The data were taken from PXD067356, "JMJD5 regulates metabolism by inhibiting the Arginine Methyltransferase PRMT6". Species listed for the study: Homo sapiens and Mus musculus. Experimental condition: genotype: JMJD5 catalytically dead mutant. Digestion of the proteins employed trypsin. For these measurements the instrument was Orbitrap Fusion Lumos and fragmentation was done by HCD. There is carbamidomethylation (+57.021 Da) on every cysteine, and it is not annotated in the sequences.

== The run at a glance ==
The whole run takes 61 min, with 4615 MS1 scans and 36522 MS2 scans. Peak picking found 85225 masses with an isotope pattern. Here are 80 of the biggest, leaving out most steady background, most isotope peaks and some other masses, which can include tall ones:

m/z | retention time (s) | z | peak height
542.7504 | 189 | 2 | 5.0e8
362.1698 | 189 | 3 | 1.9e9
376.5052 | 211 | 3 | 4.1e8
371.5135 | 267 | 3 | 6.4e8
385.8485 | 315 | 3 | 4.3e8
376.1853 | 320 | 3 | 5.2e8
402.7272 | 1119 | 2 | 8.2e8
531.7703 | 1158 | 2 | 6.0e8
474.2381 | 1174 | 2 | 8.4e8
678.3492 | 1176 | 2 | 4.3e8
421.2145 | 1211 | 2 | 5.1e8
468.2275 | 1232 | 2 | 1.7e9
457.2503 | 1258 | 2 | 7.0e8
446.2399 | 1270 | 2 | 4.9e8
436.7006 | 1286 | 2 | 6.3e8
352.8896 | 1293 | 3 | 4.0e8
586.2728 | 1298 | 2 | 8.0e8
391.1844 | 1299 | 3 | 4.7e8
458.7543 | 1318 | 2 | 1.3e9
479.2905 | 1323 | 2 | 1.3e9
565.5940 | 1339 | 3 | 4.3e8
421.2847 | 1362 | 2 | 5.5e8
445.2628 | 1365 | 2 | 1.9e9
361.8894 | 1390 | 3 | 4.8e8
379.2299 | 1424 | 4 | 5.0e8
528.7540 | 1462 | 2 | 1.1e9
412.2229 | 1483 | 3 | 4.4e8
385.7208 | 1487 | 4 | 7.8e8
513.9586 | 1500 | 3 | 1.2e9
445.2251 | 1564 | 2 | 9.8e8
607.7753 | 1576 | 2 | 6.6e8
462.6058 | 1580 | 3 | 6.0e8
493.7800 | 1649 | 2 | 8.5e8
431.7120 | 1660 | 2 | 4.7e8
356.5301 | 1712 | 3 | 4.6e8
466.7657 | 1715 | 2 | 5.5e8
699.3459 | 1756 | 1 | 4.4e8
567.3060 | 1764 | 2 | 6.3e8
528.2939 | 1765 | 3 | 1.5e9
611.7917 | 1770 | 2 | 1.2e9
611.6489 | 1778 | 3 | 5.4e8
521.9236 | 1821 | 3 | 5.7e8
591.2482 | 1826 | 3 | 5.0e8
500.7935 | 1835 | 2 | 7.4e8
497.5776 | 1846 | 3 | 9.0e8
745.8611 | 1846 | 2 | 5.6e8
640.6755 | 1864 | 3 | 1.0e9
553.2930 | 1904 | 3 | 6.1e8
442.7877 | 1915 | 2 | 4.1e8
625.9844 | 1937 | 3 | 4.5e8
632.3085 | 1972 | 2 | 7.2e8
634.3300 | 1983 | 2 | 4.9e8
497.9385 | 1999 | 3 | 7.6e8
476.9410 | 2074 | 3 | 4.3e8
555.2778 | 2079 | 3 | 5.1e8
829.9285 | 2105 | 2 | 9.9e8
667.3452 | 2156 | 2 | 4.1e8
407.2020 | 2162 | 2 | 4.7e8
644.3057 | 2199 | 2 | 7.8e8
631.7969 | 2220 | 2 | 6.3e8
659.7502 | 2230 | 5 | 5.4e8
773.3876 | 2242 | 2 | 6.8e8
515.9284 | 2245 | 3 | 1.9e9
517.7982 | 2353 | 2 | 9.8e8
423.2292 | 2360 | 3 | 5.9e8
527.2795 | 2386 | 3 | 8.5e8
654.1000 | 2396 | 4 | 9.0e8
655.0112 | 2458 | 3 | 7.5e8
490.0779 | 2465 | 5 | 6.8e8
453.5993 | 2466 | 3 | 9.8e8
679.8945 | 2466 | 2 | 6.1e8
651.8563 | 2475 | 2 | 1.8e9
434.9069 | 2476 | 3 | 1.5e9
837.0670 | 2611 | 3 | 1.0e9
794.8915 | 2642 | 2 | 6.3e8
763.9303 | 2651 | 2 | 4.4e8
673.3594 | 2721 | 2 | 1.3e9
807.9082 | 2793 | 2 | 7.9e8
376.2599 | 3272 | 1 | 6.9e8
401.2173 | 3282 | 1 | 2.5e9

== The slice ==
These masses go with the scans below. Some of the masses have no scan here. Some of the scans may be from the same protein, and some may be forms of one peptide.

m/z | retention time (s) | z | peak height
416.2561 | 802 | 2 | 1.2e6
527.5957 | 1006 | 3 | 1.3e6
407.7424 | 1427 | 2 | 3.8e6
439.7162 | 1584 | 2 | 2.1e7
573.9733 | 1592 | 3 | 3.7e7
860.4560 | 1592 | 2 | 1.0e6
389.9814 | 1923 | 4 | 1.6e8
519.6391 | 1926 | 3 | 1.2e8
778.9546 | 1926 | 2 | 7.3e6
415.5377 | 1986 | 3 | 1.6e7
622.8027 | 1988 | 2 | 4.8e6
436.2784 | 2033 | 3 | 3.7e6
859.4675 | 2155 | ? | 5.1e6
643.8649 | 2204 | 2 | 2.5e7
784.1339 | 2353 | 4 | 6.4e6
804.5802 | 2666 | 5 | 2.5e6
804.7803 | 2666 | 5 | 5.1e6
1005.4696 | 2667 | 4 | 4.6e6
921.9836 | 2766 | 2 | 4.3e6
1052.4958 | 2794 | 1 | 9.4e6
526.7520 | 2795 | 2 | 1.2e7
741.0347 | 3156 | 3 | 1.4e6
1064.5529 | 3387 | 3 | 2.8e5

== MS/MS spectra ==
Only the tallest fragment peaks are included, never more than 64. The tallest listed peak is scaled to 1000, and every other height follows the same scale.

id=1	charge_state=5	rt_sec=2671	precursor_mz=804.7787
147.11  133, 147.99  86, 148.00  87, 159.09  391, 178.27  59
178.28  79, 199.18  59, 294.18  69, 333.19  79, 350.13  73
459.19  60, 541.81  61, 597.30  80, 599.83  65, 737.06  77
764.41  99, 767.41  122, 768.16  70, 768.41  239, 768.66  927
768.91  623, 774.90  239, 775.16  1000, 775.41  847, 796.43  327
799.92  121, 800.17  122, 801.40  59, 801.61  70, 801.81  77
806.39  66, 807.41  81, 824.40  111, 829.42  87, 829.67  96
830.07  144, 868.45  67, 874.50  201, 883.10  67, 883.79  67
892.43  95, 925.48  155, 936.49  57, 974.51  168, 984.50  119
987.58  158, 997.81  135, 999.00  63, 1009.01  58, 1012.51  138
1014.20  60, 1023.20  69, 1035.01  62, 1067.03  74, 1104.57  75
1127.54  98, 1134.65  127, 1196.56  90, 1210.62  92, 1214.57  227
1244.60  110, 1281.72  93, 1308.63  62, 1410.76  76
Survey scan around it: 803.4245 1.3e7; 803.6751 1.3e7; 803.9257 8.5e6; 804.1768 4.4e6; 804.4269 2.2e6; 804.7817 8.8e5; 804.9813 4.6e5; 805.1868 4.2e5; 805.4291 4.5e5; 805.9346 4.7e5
Identified fragments:
* 147.11 = y_1
* 159.09 = W immonium
* 333.19 = y_2
* 350.13 = b_3
* 597.30 = y_4
* 767.41 = y_6
* 768.41 = y_6 iso1
* 806.39 = b_22+++
* 830.07 = b_23+++
* 868.45 = y_7
* 925.48 = y_8
* 1012.51 = y_9
* 1127.54 = y_10
* 1196.56 = y_11-H2O
* 1214.57 = y_11
* 1244.60 = b_23++
Top candidate: SDFAAATHPRAFYLSKPDETPNAWMSDSGTGLTYWK picked at isotope +1 (prob. 85%)

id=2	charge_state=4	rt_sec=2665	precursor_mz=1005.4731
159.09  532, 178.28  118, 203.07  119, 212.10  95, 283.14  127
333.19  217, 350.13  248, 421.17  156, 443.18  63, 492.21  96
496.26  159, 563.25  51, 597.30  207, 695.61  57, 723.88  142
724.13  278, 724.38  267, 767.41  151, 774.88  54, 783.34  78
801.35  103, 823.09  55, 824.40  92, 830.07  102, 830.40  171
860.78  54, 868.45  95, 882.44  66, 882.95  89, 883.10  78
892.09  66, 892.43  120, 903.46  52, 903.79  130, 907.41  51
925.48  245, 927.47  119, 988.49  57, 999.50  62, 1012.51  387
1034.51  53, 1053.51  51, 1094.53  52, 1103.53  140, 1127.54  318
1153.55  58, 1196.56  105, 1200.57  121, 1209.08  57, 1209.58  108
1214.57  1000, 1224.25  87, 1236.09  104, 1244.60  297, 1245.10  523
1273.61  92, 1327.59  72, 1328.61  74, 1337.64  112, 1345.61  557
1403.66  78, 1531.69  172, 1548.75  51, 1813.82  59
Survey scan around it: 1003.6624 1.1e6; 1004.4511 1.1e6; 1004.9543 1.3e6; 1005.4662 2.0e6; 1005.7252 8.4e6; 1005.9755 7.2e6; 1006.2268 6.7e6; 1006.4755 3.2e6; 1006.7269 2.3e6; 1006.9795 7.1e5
Identified fragments:
* 159.09 = W immonium
* 203.07 = b_2
* 212.10 = int PN
* 283.14 = int PNA
* 333.19 = y_2
* 350.13 = b_3
* 421.17 = b_4
* 443.18 = int PDET
* 492.21 = b_5
* 496.26 = y_3
* 563.25 = b_6
* 597.30 = y_4
* 767.41 = y_6
* 774.88 = b_14++
* 783.34 = b_8-H2O
* 801.35 = b_8
* 830.07 = b_23+++
* 830.40 = b_23+++ iso1
* 868.45 = y_7
* 882.44 = b_16++
* 882.95 = b_16++ iso1
* 892.09 = b_24+++
* 892.43 = b_24+++ iso1
* 907.41 = y_16++
* 925.48 = y_8
* 988.49 = b_18++
* 1012.51 = y_9
* 1094.53 = b_20-H2O++
* 1103.53 = b_20++
* 1127.54 = y_10
* 1196.56 = y_11-H2O
* 1200.57 = b_22-NH3++
* 1209.08 = b_22++
* 1209.58 = b_22++ iso1
* 1214.57 = y_11
* 1236.09 = b_23-NH3++
* 1244.60 = b_23++
* 1245.10 = b_23++ iso1
* 1327.59 = y_12-H2O
* 1328.61 = y_12-H2O iso1
* 1337.64 = b_24++
* 1345.61 = y_12
* 1531.69 = y_13
* 1548.75 = b_14
* 1813.82 = y_16
Top candidate: SDFAAATHPRAFYLSKPDETPNAWMSDSGTGLTYWK (prob. 99%)

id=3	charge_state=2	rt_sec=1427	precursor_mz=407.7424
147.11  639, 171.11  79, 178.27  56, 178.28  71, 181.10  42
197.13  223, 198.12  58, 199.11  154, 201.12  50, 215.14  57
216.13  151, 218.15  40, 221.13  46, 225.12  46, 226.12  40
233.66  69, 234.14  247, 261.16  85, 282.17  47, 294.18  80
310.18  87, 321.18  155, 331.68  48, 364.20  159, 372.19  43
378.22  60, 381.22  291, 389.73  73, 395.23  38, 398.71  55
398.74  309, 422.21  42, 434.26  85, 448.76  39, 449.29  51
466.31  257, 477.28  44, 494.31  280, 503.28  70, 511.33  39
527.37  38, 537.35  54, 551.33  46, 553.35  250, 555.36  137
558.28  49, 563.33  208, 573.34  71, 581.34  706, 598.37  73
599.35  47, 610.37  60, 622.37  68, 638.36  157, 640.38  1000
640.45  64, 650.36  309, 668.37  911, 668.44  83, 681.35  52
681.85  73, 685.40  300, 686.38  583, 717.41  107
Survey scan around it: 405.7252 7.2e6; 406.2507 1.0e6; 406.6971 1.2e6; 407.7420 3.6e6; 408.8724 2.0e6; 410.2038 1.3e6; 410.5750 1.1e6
Identified fragments:
* 147.11 = y_1
* 197.13 = a_2
* 201.12 = int IS
* 216.13 = y_2-H2O
* 225.12 = b_2
* 234.14 = y_2
* 282.17 = b_5-H2O++
* 321.18 = y_3
* 364.20 = b_3-NH3
* 381.22 = b_3
* 398.74 = parent-H2O++
* 434.26 = y_4
* 466.31 = a_4
* 477.28 = b_4-NH3
* 494.31 = b_4
* 553.35 = a_5
* 563.33 = b_5-H2O
* 573.34 = y_5-NH3
* 581.34 = b_5
* 640.38 = a_6
* 650.36 = b_6-H2O
* 668.37 = b_6
Top candidate: (-17.03)-QIRISSK (prob. 99%)

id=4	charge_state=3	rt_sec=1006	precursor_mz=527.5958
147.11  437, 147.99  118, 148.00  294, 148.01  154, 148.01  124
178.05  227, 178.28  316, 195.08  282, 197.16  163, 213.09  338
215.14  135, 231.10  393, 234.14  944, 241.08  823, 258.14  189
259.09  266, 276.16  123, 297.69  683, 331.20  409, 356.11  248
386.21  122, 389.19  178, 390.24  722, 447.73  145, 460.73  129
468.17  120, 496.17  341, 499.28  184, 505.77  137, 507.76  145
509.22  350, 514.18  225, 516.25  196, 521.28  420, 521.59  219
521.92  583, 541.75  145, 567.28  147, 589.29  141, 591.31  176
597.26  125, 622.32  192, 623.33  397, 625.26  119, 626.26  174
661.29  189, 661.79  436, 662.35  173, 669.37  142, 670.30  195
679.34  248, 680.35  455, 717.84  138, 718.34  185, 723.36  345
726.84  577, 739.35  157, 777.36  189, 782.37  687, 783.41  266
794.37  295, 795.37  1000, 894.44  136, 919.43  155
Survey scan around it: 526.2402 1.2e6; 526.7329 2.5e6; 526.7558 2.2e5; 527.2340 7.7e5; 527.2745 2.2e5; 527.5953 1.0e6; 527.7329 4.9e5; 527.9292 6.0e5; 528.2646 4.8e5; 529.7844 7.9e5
Identified fragments:
* 147.11 = y_1
* 258.14 = y_2-H2O
* 276.16 = y_2
* 499.28 = b_4
* 507.76 = b_8++
* 521.59 = parent-H2O+++
* 521.92 = parent-NH3+++
* 541.75 = y_8++
* 567.28 = y_4
* 589.29 = b_9++
* 597.26 = y_9-H2O++
* 661.29 = y_10-H2O++
* 661.79 = y_10-NH3++
* 662.35 = b_5
* 670.30 = y_10++
* 717.84 = b_11++
* 718.34 = b_11++ iso1
* 726.84 = y_11++
* 782.37 = y_6
* 919.43 = y_7
Top candidate: KLQEYHSQYQEK (prob. 99%)

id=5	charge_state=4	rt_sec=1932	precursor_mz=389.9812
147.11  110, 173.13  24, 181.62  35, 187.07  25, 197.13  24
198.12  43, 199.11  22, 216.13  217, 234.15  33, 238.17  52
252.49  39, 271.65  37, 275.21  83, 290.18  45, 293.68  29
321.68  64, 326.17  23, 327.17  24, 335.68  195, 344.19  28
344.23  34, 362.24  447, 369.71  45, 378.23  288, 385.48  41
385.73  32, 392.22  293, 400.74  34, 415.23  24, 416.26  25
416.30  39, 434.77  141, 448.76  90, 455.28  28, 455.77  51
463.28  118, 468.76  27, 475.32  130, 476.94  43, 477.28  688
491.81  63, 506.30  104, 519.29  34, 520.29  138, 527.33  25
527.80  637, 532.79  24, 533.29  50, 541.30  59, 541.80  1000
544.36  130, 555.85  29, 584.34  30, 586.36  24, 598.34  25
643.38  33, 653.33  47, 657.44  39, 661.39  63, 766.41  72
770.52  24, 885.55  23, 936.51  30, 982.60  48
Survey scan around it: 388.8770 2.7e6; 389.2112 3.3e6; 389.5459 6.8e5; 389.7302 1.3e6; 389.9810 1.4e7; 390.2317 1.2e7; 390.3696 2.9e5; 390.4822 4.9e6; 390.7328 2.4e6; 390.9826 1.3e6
Identified fragments:
* 147.11 = y_1
* 416.30 = y_3
* 434.77 = y_7-NH3++
* 491.81 = y_8++
* 527.33 = y_4-NH3
* 544.36 = y_4
* 555.85 = y_9++
* 657.44 = y_5
* 770.52 = y_6
* 885.55 = y_7
* 982.60 = y_8
Top candidate: MNSIKPDLIQLRK picked at isotope +1 (prob. 90%)

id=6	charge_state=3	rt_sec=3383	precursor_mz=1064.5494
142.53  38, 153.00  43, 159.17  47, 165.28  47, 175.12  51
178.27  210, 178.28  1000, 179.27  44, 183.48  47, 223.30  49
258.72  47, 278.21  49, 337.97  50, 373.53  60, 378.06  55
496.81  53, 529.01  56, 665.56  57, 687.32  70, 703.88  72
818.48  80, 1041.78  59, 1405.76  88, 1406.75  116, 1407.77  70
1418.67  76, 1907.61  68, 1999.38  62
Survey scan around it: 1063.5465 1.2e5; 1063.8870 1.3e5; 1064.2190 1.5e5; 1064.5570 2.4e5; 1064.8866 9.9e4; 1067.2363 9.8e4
Identified fragments: -
Top candidate: not identified

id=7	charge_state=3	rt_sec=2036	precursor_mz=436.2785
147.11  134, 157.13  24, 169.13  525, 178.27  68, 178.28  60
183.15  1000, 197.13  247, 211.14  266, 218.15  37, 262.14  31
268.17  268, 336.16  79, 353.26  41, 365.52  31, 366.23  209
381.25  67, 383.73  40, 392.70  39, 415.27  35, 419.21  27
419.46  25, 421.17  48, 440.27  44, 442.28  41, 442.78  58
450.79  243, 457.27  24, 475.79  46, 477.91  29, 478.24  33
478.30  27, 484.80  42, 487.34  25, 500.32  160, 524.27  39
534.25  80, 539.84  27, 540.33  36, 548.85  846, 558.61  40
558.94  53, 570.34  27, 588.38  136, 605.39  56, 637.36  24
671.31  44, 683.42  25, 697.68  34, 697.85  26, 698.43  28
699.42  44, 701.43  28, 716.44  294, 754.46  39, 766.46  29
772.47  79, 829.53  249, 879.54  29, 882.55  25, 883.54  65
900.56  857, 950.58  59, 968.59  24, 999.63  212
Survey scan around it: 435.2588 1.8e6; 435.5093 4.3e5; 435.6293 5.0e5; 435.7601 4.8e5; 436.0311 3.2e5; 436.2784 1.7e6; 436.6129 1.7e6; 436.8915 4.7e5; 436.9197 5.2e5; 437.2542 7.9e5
Identified fragments:
* 147.11 = y_1
* 169.13 = int PV-CO
* 183.15 = a_2
* 197.13 = int PV
* 211.14 = b_2
* 218.15 = y_2
* 268.17 = int PVA
* 366.23 = y_10+++
* 381.25 = int LPVA
* 415.27 = y_7++
* 442.28 = y_8-NH3++
* 450.79 = y_8++
* 478.30 = b_5
* 487.34 = y_4
* 500.32 = y_9++
* 539.84 = y_10-H2O++
* 540.33 = y_10-NH3++
* 548.85 = y_10++
* 588.38 = y_5
* 605.39 = y_11++
* 698.43 = y_6-H2O
* 699.42 = y_6-NH3
* 701.43 = b_7-H2O
* 716.44 = y_6
* 829.53 = y_7
* 882.55 = y_8-H2O
* 883.54 = y_8-NH3
* 900.56 = y_8
* 999.63 = y_9
Top candidate: PLPVALQTRLAK (prob. 99%)

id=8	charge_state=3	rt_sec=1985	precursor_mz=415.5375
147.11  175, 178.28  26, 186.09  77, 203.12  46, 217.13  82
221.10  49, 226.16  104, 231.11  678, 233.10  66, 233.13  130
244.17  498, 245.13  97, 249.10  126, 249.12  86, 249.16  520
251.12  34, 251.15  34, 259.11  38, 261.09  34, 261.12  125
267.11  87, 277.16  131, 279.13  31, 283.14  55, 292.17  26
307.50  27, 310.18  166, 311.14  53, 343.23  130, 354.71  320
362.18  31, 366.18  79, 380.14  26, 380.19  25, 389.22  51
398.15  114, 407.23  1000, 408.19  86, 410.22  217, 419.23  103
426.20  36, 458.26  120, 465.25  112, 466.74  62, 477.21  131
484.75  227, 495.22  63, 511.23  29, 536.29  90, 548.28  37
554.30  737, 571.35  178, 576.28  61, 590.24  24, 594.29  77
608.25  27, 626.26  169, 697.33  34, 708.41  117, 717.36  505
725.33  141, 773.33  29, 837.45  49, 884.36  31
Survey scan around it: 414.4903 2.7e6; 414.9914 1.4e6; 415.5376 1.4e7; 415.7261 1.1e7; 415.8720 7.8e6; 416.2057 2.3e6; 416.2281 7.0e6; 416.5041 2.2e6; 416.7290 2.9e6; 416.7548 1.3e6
Identified fragments:
* 147.11 = y_1
* 226.16 = y_2-H2O
* 244.17 = y_2
* 249.12 = a_2
* 259.11 = b_2-H2O
* 343.23 = y_3
* 354.71 = y_6++
* 362.18 = int EHI-H2O
* 366.18 = int HID
* 380.14 = int MEH-H2O
* 380.19 = int EHI
* 398.15 = int MEH
* 410.22 = y_7-H2O++
* 419.23 = y_7++
* 458.26 = y_4
* 465.25 = int HIDV
* 484.75 = y_8++
* 495.22 = int EHID
* 511.23 = int MEHI
* 571.35 = y_5
* 708.41 = y_6
* 837.45 = y_7
* 884.36 = b_7-H2O
Top candidate: EFMEHIDVPK (prob. 99%)

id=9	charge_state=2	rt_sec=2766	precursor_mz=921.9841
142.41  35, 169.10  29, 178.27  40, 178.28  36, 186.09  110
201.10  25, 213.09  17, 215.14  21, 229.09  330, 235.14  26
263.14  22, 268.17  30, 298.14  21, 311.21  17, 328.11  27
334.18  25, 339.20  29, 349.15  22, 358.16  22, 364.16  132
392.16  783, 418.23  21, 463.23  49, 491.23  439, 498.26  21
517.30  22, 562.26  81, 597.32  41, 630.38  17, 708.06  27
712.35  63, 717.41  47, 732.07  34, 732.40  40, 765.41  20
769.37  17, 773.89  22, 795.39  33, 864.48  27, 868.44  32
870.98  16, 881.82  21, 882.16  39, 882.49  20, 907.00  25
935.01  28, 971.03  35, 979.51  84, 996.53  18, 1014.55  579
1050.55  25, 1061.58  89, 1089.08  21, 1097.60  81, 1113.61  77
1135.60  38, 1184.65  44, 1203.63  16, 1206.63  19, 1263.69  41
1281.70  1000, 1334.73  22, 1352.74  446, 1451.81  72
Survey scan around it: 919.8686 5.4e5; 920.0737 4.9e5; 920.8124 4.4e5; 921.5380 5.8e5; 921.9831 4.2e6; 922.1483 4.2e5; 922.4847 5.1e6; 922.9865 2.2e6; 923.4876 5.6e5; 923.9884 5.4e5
Identified fragments:
* 169.10 = int AP
* 201.10 = a_2
* 229.09 = b_2
* 235.14 = int YV-CO
* 263.14 = int YV
* 268.17 = int VAP
* 298.14 = int PAE
* 334.18 = int YVA
* 339.20 = int VAPA
* 364.16 = a_3
* 392.16 = b_3
* 418.23 = y_4
* 463.23 = a_4
* 491.23 = b_4
* 498.26 = int PAESL
* 517.30 = y_5
* 562.26 = b_5
* 597.32 = int PAESLV
* 630.38 = y_6
* 717.41 = y_7
* 979.51 = b_10-H2O
* 996.53 = y_10-H2O
* 1014.55 = y_10
* 1113.61 = y_11
* 1184.65 = y_12
* 1263.69 = y_13-H2O
* 1281.70 = y_13
* 1334.73 = y_14-H2O
* 1352.74 = y_14
* 1451.81 = y_15
Top candidate: (+43.01)-GQYVAPAVPAESLVDGVK (prob. 90%)

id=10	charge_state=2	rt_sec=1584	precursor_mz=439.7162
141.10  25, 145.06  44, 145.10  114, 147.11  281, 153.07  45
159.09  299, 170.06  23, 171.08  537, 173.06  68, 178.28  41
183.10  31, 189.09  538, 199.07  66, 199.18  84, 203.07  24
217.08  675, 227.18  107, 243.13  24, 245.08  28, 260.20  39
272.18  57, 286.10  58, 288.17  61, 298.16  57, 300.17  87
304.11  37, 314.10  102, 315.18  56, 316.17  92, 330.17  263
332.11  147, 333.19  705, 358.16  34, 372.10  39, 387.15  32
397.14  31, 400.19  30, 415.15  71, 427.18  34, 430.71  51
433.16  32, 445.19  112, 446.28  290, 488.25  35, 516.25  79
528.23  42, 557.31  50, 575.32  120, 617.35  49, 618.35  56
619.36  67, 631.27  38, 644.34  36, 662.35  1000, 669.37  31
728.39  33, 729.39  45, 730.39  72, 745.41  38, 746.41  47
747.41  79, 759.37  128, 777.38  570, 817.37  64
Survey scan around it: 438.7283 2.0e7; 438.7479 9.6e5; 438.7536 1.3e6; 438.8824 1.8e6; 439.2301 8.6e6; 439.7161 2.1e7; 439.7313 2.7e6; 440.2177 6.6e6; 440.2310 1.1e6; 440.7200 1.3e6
Identified fragments:
* 147.11 = y_1
* 159.09 = W immonium
* 189.09 = a_2
* 199.07 = b_2-H2O
* 203.07 = int DS
* 217.08 = b_2
* 243.13 = int EL
* 272.18 = int LW-CO
* 286.10 = b_3-H2O
* 300.17 = int LW
* 304.11 = b_3
* 314.10 = int DSE-H2O
* 315.18 = y_2-H2O
* 316.17 = y_2-NH3
* 330.17 = int SEL
* 332.11 = int DSE
* 333.19 = y_2
* 415.15 = b_4-H2O
* 430.71 = parent-H2O++
* 433.16 = b_4
* 445.19 = int DSEL
* 446.28 = y_3
* 516.25 = int SELW
* 528.23 = b_5-H2O
* 557.31 = y_4-H2O
* 575.32 = y_4
* 644.34 = y_5-H2O
* 662.35 = y_5
* 759.37 = y_6-H2O
* 777.38 = y_6
Top candidate: TDSELWK (prob. 99%)

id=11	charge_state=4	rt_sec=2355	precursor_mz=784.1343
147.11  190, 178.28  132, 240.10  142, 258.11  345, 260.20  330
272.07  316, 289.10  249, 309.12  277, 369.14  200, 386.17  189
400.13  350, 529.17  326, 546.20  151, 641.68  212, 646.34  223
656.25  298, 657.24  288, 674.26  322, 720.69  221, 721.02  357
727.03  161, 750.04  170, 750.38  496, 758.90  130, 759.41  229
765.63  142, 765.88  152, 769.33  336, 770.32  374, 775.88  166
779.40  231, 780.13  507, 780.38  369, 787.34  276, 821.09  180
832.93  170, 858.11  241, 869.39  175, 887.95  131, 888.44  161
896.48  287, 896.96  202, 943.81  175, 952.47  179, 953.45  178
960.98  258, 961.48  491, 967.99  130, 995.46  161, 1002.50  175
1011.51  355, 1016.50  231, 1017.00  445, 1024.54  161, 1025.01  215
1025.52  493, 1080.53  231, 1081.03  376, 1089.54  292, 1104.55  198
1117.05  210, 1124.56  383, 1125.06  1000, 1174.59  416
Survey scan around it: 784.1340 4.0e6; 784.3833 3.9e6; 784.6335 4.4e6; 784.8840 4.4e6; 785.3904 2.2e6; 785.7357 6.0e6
Identified fragments:
* 147.11 = y_1
* 240.10 = int QE-H2O
* 258.11 = int QE
* 260.20 = y_2
* 272.07 = b_2-NH3
* 289.10 = b_2
* 386.17 = int QEQ
* 400.13 = b_3-NH3
* 529.17 = b_4-NH3
* 546.20 = b_4
* 646.34 = y_5
* 656.25 = b_5-H2O
* 674.26 = b_5
* 750.04 = y_18+++
* 750.38 = y_12-NH3++
* 758.90 = y_12++
* 769.33 = b_6-H2O
* 787.34 = b_6
* 887.95 = y_14-NH3++
* 888.44 = y_14-NH3++ iso1
* 896.48 = y_7
* 952.47 = y_15-NH3++
* 960.98 = y_15++
* 961.48 = y_15++ iso1
* 1016.50 = y_16-NH3++
* 1017.00 = y_16-NH3++ iso1
* 1024.54 = y_8
* 1025.01 = y_16++
* 1025.52 = y_16++ iso1
* 1080.53 = y_17-NH3++
* 1081.03 = y_17-NH3++ iso1
* 1124.56 = y_18++
* 1125.06 = y_18++ iso1
Top candidate: QCQEQIVAQQEQFHNQIQHIQEEIK (prob. 99%)

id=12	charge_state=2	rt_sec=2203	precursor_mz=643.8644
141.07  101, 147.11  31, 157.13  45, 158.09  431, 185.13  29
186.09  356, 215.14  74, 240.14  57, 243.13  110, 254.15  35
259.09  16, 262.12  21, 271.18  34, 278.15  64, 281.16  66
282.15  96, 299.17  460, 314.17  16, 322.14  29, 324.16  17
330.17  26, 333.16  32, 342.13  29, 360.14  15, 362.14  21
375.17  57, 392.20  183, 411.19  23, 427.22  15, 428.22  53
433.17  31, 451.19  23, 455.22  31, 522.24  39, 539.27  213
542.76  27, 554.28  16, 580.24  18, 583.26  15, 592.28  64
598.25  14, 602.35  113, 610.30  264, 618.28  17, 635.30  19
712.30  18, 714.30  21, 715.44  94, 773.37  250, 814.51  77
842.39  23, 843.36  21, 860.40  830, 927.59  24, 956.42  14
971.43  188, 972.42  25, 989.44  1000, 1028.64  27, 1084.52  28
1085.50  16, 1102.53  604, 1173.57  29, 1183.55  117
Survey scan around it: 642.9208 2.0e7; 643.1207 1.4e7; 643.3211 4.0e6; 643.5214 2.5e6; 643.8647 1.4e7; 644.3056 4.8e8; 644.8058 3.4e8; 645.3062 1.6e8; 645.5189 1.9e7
Identified fragments:
* 147.11 = y_1
* 259.09 = b_2
* 342.13 = b_3-H2O
* 360.14 = b_3
* 455.22 = b_4-H2O
* 554.28 = b_5-H2O
* 602.35 = y_6
* 715.44 = y_7
* 814.51 = y_8
* 927.59 = y_9
* 1028.64 = y_10
Top candidate: EETLVIPSTGIK (prob. 90%)
Further peaks fit a co-eluting peptide: NALESYAFNMK, 2+, precursor 644.30. Ions: b_2 186.09, y_2 278.15, b_3 299.17, y_3 392.20, b_4 428.22, y_4 539.27, y_5 610.30, y_6 773.37, y_7 860.40, y_8 989.44, y_9 1102.53, y_10 1173.57

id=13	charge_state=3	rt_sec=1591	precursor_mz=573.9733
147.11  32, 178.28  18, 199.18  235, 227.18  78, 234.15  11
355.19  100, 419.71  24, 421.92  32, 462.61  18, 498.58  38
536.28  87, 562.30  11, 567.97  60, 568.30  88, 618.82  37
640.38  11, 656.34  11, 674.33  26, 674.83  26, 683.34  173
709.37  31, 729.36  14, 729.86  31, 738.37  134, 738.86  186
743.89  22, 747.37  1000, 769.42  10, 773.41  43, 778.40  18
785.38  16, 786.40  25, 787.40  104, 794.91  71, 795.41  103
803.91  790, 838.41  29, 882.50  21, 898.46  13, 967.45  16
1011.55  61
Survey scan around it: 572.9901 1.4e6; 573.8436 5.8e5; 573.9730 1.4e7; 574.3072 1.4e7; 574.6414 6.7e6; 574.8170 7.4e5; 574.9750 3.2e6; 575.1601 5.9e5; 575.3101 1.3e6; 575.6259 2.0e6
Identified fragments:
* 147.11 = y_1
* 199.18 = a_2
* 227.18 = b_2
* 234.15 = y_2
* 355.19 = y_6++
* 419.71 = y_7++
* 498.58 = y_12+++
* 536.28 = y_13+++
* 567.97 = parent-H2O+++
* 568.30 = parent-NH3+++
* 618.82 = y_10++
* 640.38 = b_5
* 674.33 = y_11-H2O++
* 674.83 = y_11-NH3++
* 683.34 = y_11++
* 709.37 = y_6
* 738.37 = y_12-H2O++
* 738.86 = y_12-NH3++
* 743.89 = b_12++
* 747.37 = y_12++
* 778.40 = b_13-H2O++
* 787.40 = b_13++
* 794.91 = y_13-H2O++
* 795.41 = y_13-NH3++
* 803.91 = y_13++
* 838.41 = y_7
* 882.50 = b_7
* 967.45 = y_8
* 1011.55 = b_8
Top candidate: ILQERIEEMRTSSK (prob. 99%)

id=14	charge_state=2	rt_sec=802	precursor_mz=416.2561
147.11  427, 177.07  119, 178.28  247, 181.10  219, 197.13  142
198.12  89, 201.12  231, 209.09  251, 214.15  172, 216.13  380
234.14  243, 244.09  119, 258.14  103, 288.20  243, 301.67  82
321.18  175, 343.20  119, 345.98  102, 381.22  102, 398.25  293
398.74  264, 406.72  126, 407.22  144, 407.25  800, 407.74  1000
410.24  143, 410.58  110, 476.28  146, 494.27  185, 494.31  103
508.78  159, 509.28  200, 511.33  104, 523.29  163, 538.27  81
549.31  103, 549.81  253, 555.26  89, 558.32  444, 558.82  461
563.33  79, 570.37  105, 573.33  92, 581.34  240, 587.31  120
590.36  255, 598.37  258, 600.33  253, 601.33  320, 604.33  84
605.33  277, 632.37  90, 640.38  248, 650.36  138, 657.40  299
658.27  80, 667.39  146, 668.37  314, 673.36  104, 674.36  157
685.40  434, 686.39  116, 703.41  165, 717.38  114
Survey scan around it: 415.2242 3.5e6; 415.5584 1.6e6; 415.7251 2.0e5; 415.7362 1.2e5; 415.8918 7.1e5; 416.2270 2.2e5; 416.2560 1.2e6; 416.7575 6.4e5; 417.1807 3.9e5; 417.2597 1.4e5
Against scan 3, this peptide measures about 17.03 Da heavier. The peaks in common include scan 3's y_1, y_2 and y_3. Moved by the same mass: scan 3's b_3 to 398.25, b_4 to 511.33, b_5 to 598.37, b_6 to 685.40.
Identified fragments:
* 147.11 = y_1
* 201.12 = int IS
* 214.15 = a_2
* 216.13 = y_2-H2O
* 234.14 = y_2
* 321.18 = y_3
* 343.20 = b_6++
* 381.22 = b_3-NH3
* 398.25 = b_3
* 407.25 = parent-H2O++
* 407.74 = parent-NH3++
* 494.31 = b_4-NH3
* 511.33 = b_4
* 570.37 = a_5
* 573.33 = y_5-NH3
* 581.34 = b_5-NH3
* 590.36 = y_5
* 598.37 = b_5
* 657.40 = a_6
* 667.39 = b_6-H2O
* 668.37 = b_6-NH3
* 685.40 = b_6
Top candidate: QIRISSK (prob. 99%)

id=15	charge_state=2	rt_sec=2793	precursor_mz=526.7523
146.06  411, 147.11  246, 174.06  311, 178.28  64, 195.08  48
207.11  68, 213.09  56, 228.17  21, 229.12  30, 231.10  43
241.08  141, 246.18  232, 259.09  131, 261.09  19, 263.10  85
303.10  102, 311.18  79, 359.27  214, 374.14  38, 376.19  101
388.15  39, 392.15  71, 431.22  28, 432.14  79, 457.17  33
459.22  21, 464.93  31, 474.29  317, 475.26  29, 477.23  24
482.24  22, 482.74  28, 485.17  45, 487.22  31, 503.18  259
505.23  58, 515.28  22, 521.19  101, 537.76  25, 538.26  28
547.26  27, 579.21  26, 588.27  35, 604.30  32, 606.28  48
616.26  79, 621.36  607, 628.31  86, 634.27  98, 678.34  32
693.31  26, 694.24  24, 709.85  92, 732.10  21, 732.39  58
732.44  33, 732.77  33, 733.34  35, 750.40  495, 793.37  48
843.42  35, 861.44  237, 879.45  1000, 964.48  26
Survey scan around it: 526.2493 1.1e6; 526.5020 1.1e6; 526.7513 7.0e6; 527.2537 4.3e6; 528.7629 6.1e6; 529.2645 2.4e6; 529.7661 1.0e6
Identified fragments:
* 146.06 = a_1
* 147.11 = y_1
* 174.06 = b_1
* 228.17 = y_2-H2O
* 229.12 = int DL
* 231.10 = int EE-CO
* 241.08 = int EE-H2O
* 246.18 = y_2
* 259.09 = int EE
* 263.10 = int FD
* 303.10 = b_2
* 311.18 = y_5++
* 359.27 = y_3
* 374.14 = int EFD-H2O
* 376.19 = int FDL
* 392.15 = int EFD
* 431.22 = y_7-H2O++
* 432.14 = b_3
* 474.29 = y_4
* 475.26 = int FDLV
* 505.23 = int EFDL
* 521.19 = int EEFD
* 579.21 = b_4
* 621.36 = y_5
* 694.24 = b_5
* 732.39 = y_6-H2O
* 750.40 = y_6
* 861.44 = y_7-H2O
* 879.45 = y_7
Top candidate: (+42.01)-MEEFDLVK (prob. 99%)

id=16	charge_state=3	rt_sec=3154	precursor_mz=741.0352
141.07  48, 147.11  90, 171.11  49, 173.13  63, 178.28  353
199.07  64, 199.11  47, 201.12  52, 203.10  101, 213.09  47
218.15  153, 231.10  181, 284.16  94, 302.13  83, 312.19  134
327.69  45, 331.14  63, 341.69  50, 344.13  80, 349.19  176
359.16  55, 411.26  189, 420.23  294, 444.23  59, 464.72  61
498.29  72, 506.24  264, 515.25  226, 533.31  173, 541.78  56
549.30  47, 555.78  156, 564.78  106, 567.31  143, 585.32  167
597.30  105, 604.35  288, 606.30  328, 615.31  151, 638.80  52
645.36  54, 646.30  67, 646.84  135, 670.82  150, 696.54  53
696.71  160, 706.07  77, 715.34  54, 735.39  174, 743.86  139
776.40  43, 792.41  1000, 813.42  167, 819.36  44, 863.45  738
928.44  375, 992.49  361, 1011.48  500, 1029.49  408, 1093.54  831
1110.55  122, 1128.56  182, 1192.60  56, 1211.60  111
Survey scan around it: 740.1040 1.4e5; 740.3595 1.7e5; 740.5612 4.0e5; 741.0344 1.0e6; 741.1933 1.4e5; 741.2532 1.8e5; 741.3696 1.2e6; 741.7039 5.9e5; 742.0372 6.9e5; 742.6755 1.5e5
Identified fragments:
* 147.11 = y_1
* 171.11 = a_2
* 199.11 = b_2
* 201.12 = y_2-NH3
* 203.10 = int TE-CO
* 213.09 = int TE-H2O
* 218.15 = y_2
* 231.10 = int TE
* 302.13 = int TEA
* 312.19 = b_3
* 331.14 = int AGMA
* 344.13 = int PMD
* 349.19 = y_3
* 359.16 = int TEAG
* 411.26 = b_4
* 420.23 = y_4
* 498.29 = b_5
* 533.31 = y_5
* 567.31 = b_6-H2O
* 585.32 = b_6
* 604.35 = y_6
* 735.39 = y_7
* 792.41 = y_8
* 813.42 = b_8
* 863.45 = y_9
* 928.44 = b_9
* 992.49 = y_10
* 1011.48 = b_10-H2O
* 1029.49 = b_10
* 1093.54 = y_11
* 1110.55 = b_11-H2O
* 1128.56 = b_11
* 1192.60 = y_12
* 1211.60 = b_12-H2O
Top candidate: PTLVSSPMDTVTEAGMAIAMAK (prob. 55%) or TPLVSSPMDTVTEAGMAIAMAK (prob. 20%)
The order of two neighbouring residues is in doubt.

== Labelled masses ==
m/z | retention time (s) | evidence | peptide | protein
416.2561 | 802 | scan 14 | QIRISSK | LTV1
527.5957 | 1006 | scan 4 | KLQEYHSQYQEK | PIK3R3
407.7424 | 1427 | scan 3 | (-17.03)-QIRISSK | LTV1
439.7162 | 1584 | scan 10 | TDSELWK | MPHOSPH9
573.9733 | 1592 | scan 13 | ILQERIEEMRTSSK | MPHOSPH9
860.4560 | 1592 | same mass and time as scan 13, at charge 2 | ILQERIEEMRTSSK | MPHOSPH9
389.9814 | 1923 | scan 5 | MNSIKPDLIQLRK picked at isotope +1 | PIK3R3 (or a close relative)
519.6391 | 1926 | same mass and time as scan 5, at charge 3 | MNSIKPDLIQLRK picked at isotope +1 | PIK3R3 (or a close relative)
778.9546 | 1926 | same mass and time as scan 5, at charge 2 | MNSIKPDLIQLRK picked at isotope +1 | PIK3R3 (or a close relative)
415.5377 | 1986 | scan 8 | EFMEHIDVPK | MPHOSPH9
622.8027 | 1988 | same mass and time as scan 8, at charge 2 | EFMEHIDVPK | MPHOSPH9
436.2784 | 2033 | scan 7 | PLPVALQTRLAK | PQBP1
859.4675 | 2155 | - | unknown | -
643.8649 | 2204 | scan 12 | EETLVIPSTGIK | LTV1
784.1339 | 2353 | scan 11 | QCQEQIVAQQEQFHNQIQHIQEEIK | MPHOSPH9
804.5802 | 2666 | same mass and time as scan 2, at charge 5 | SDFAAATHPRAFYLSKPDETPNAWMSDSGTGLTYWK | MPHOSPH9
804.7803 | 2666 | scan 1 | SDFAAATHPRAFYLSKPDETPNAWMSDSGTGLTYWK picked at isotope +1 | MPHOSPH9
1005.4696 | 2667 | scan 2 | SDFAAATHPRAFYLSKPDETPNAWMSDSGTGLTYWK | MPHOSPH9
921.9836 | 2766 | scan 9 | (+43.01)-GQYVAPAVPAESLVDGVK | MPHOSPH9
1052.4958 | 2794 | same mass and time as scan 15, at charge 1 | (+42.01)-MEEFDLVK | MPHOSPH9
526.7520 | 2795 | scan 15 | (+42.01)-MEEFDLVK | MPHOSPH9
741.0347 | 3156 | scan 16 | PTLVSSPMDTVTEAGMAIAMAK (uncertain) | -
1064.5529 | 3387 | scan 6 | unknown | -

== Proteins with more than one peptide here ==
- Scans 1, 2, 8, 9, 10, 11, 13 and 15: 7 peptides of M-phase phosphoprotein 9 (MPHOSPH9, Q99550). These scans cover residues 1-8, 77-83, 99-123, 217-244, 333-368 and 691-704 of its 1183 residues.
- Scans 3, 12 and 14: 2 peptides of Protein LTV1 homolog (LTV1, Q96GA3). These scans cover residues 97-108 and 375-381 of its 475 residues.
- Scans 4 and 5: 2 peptides of Phosphatidylinositol 3-kinase regulatory subunit gamma (PIK3R3, Q92569). These scans cover residues 180-191 and 295-307 of its 461 residues. 1 of the peptides could also come from a close relative.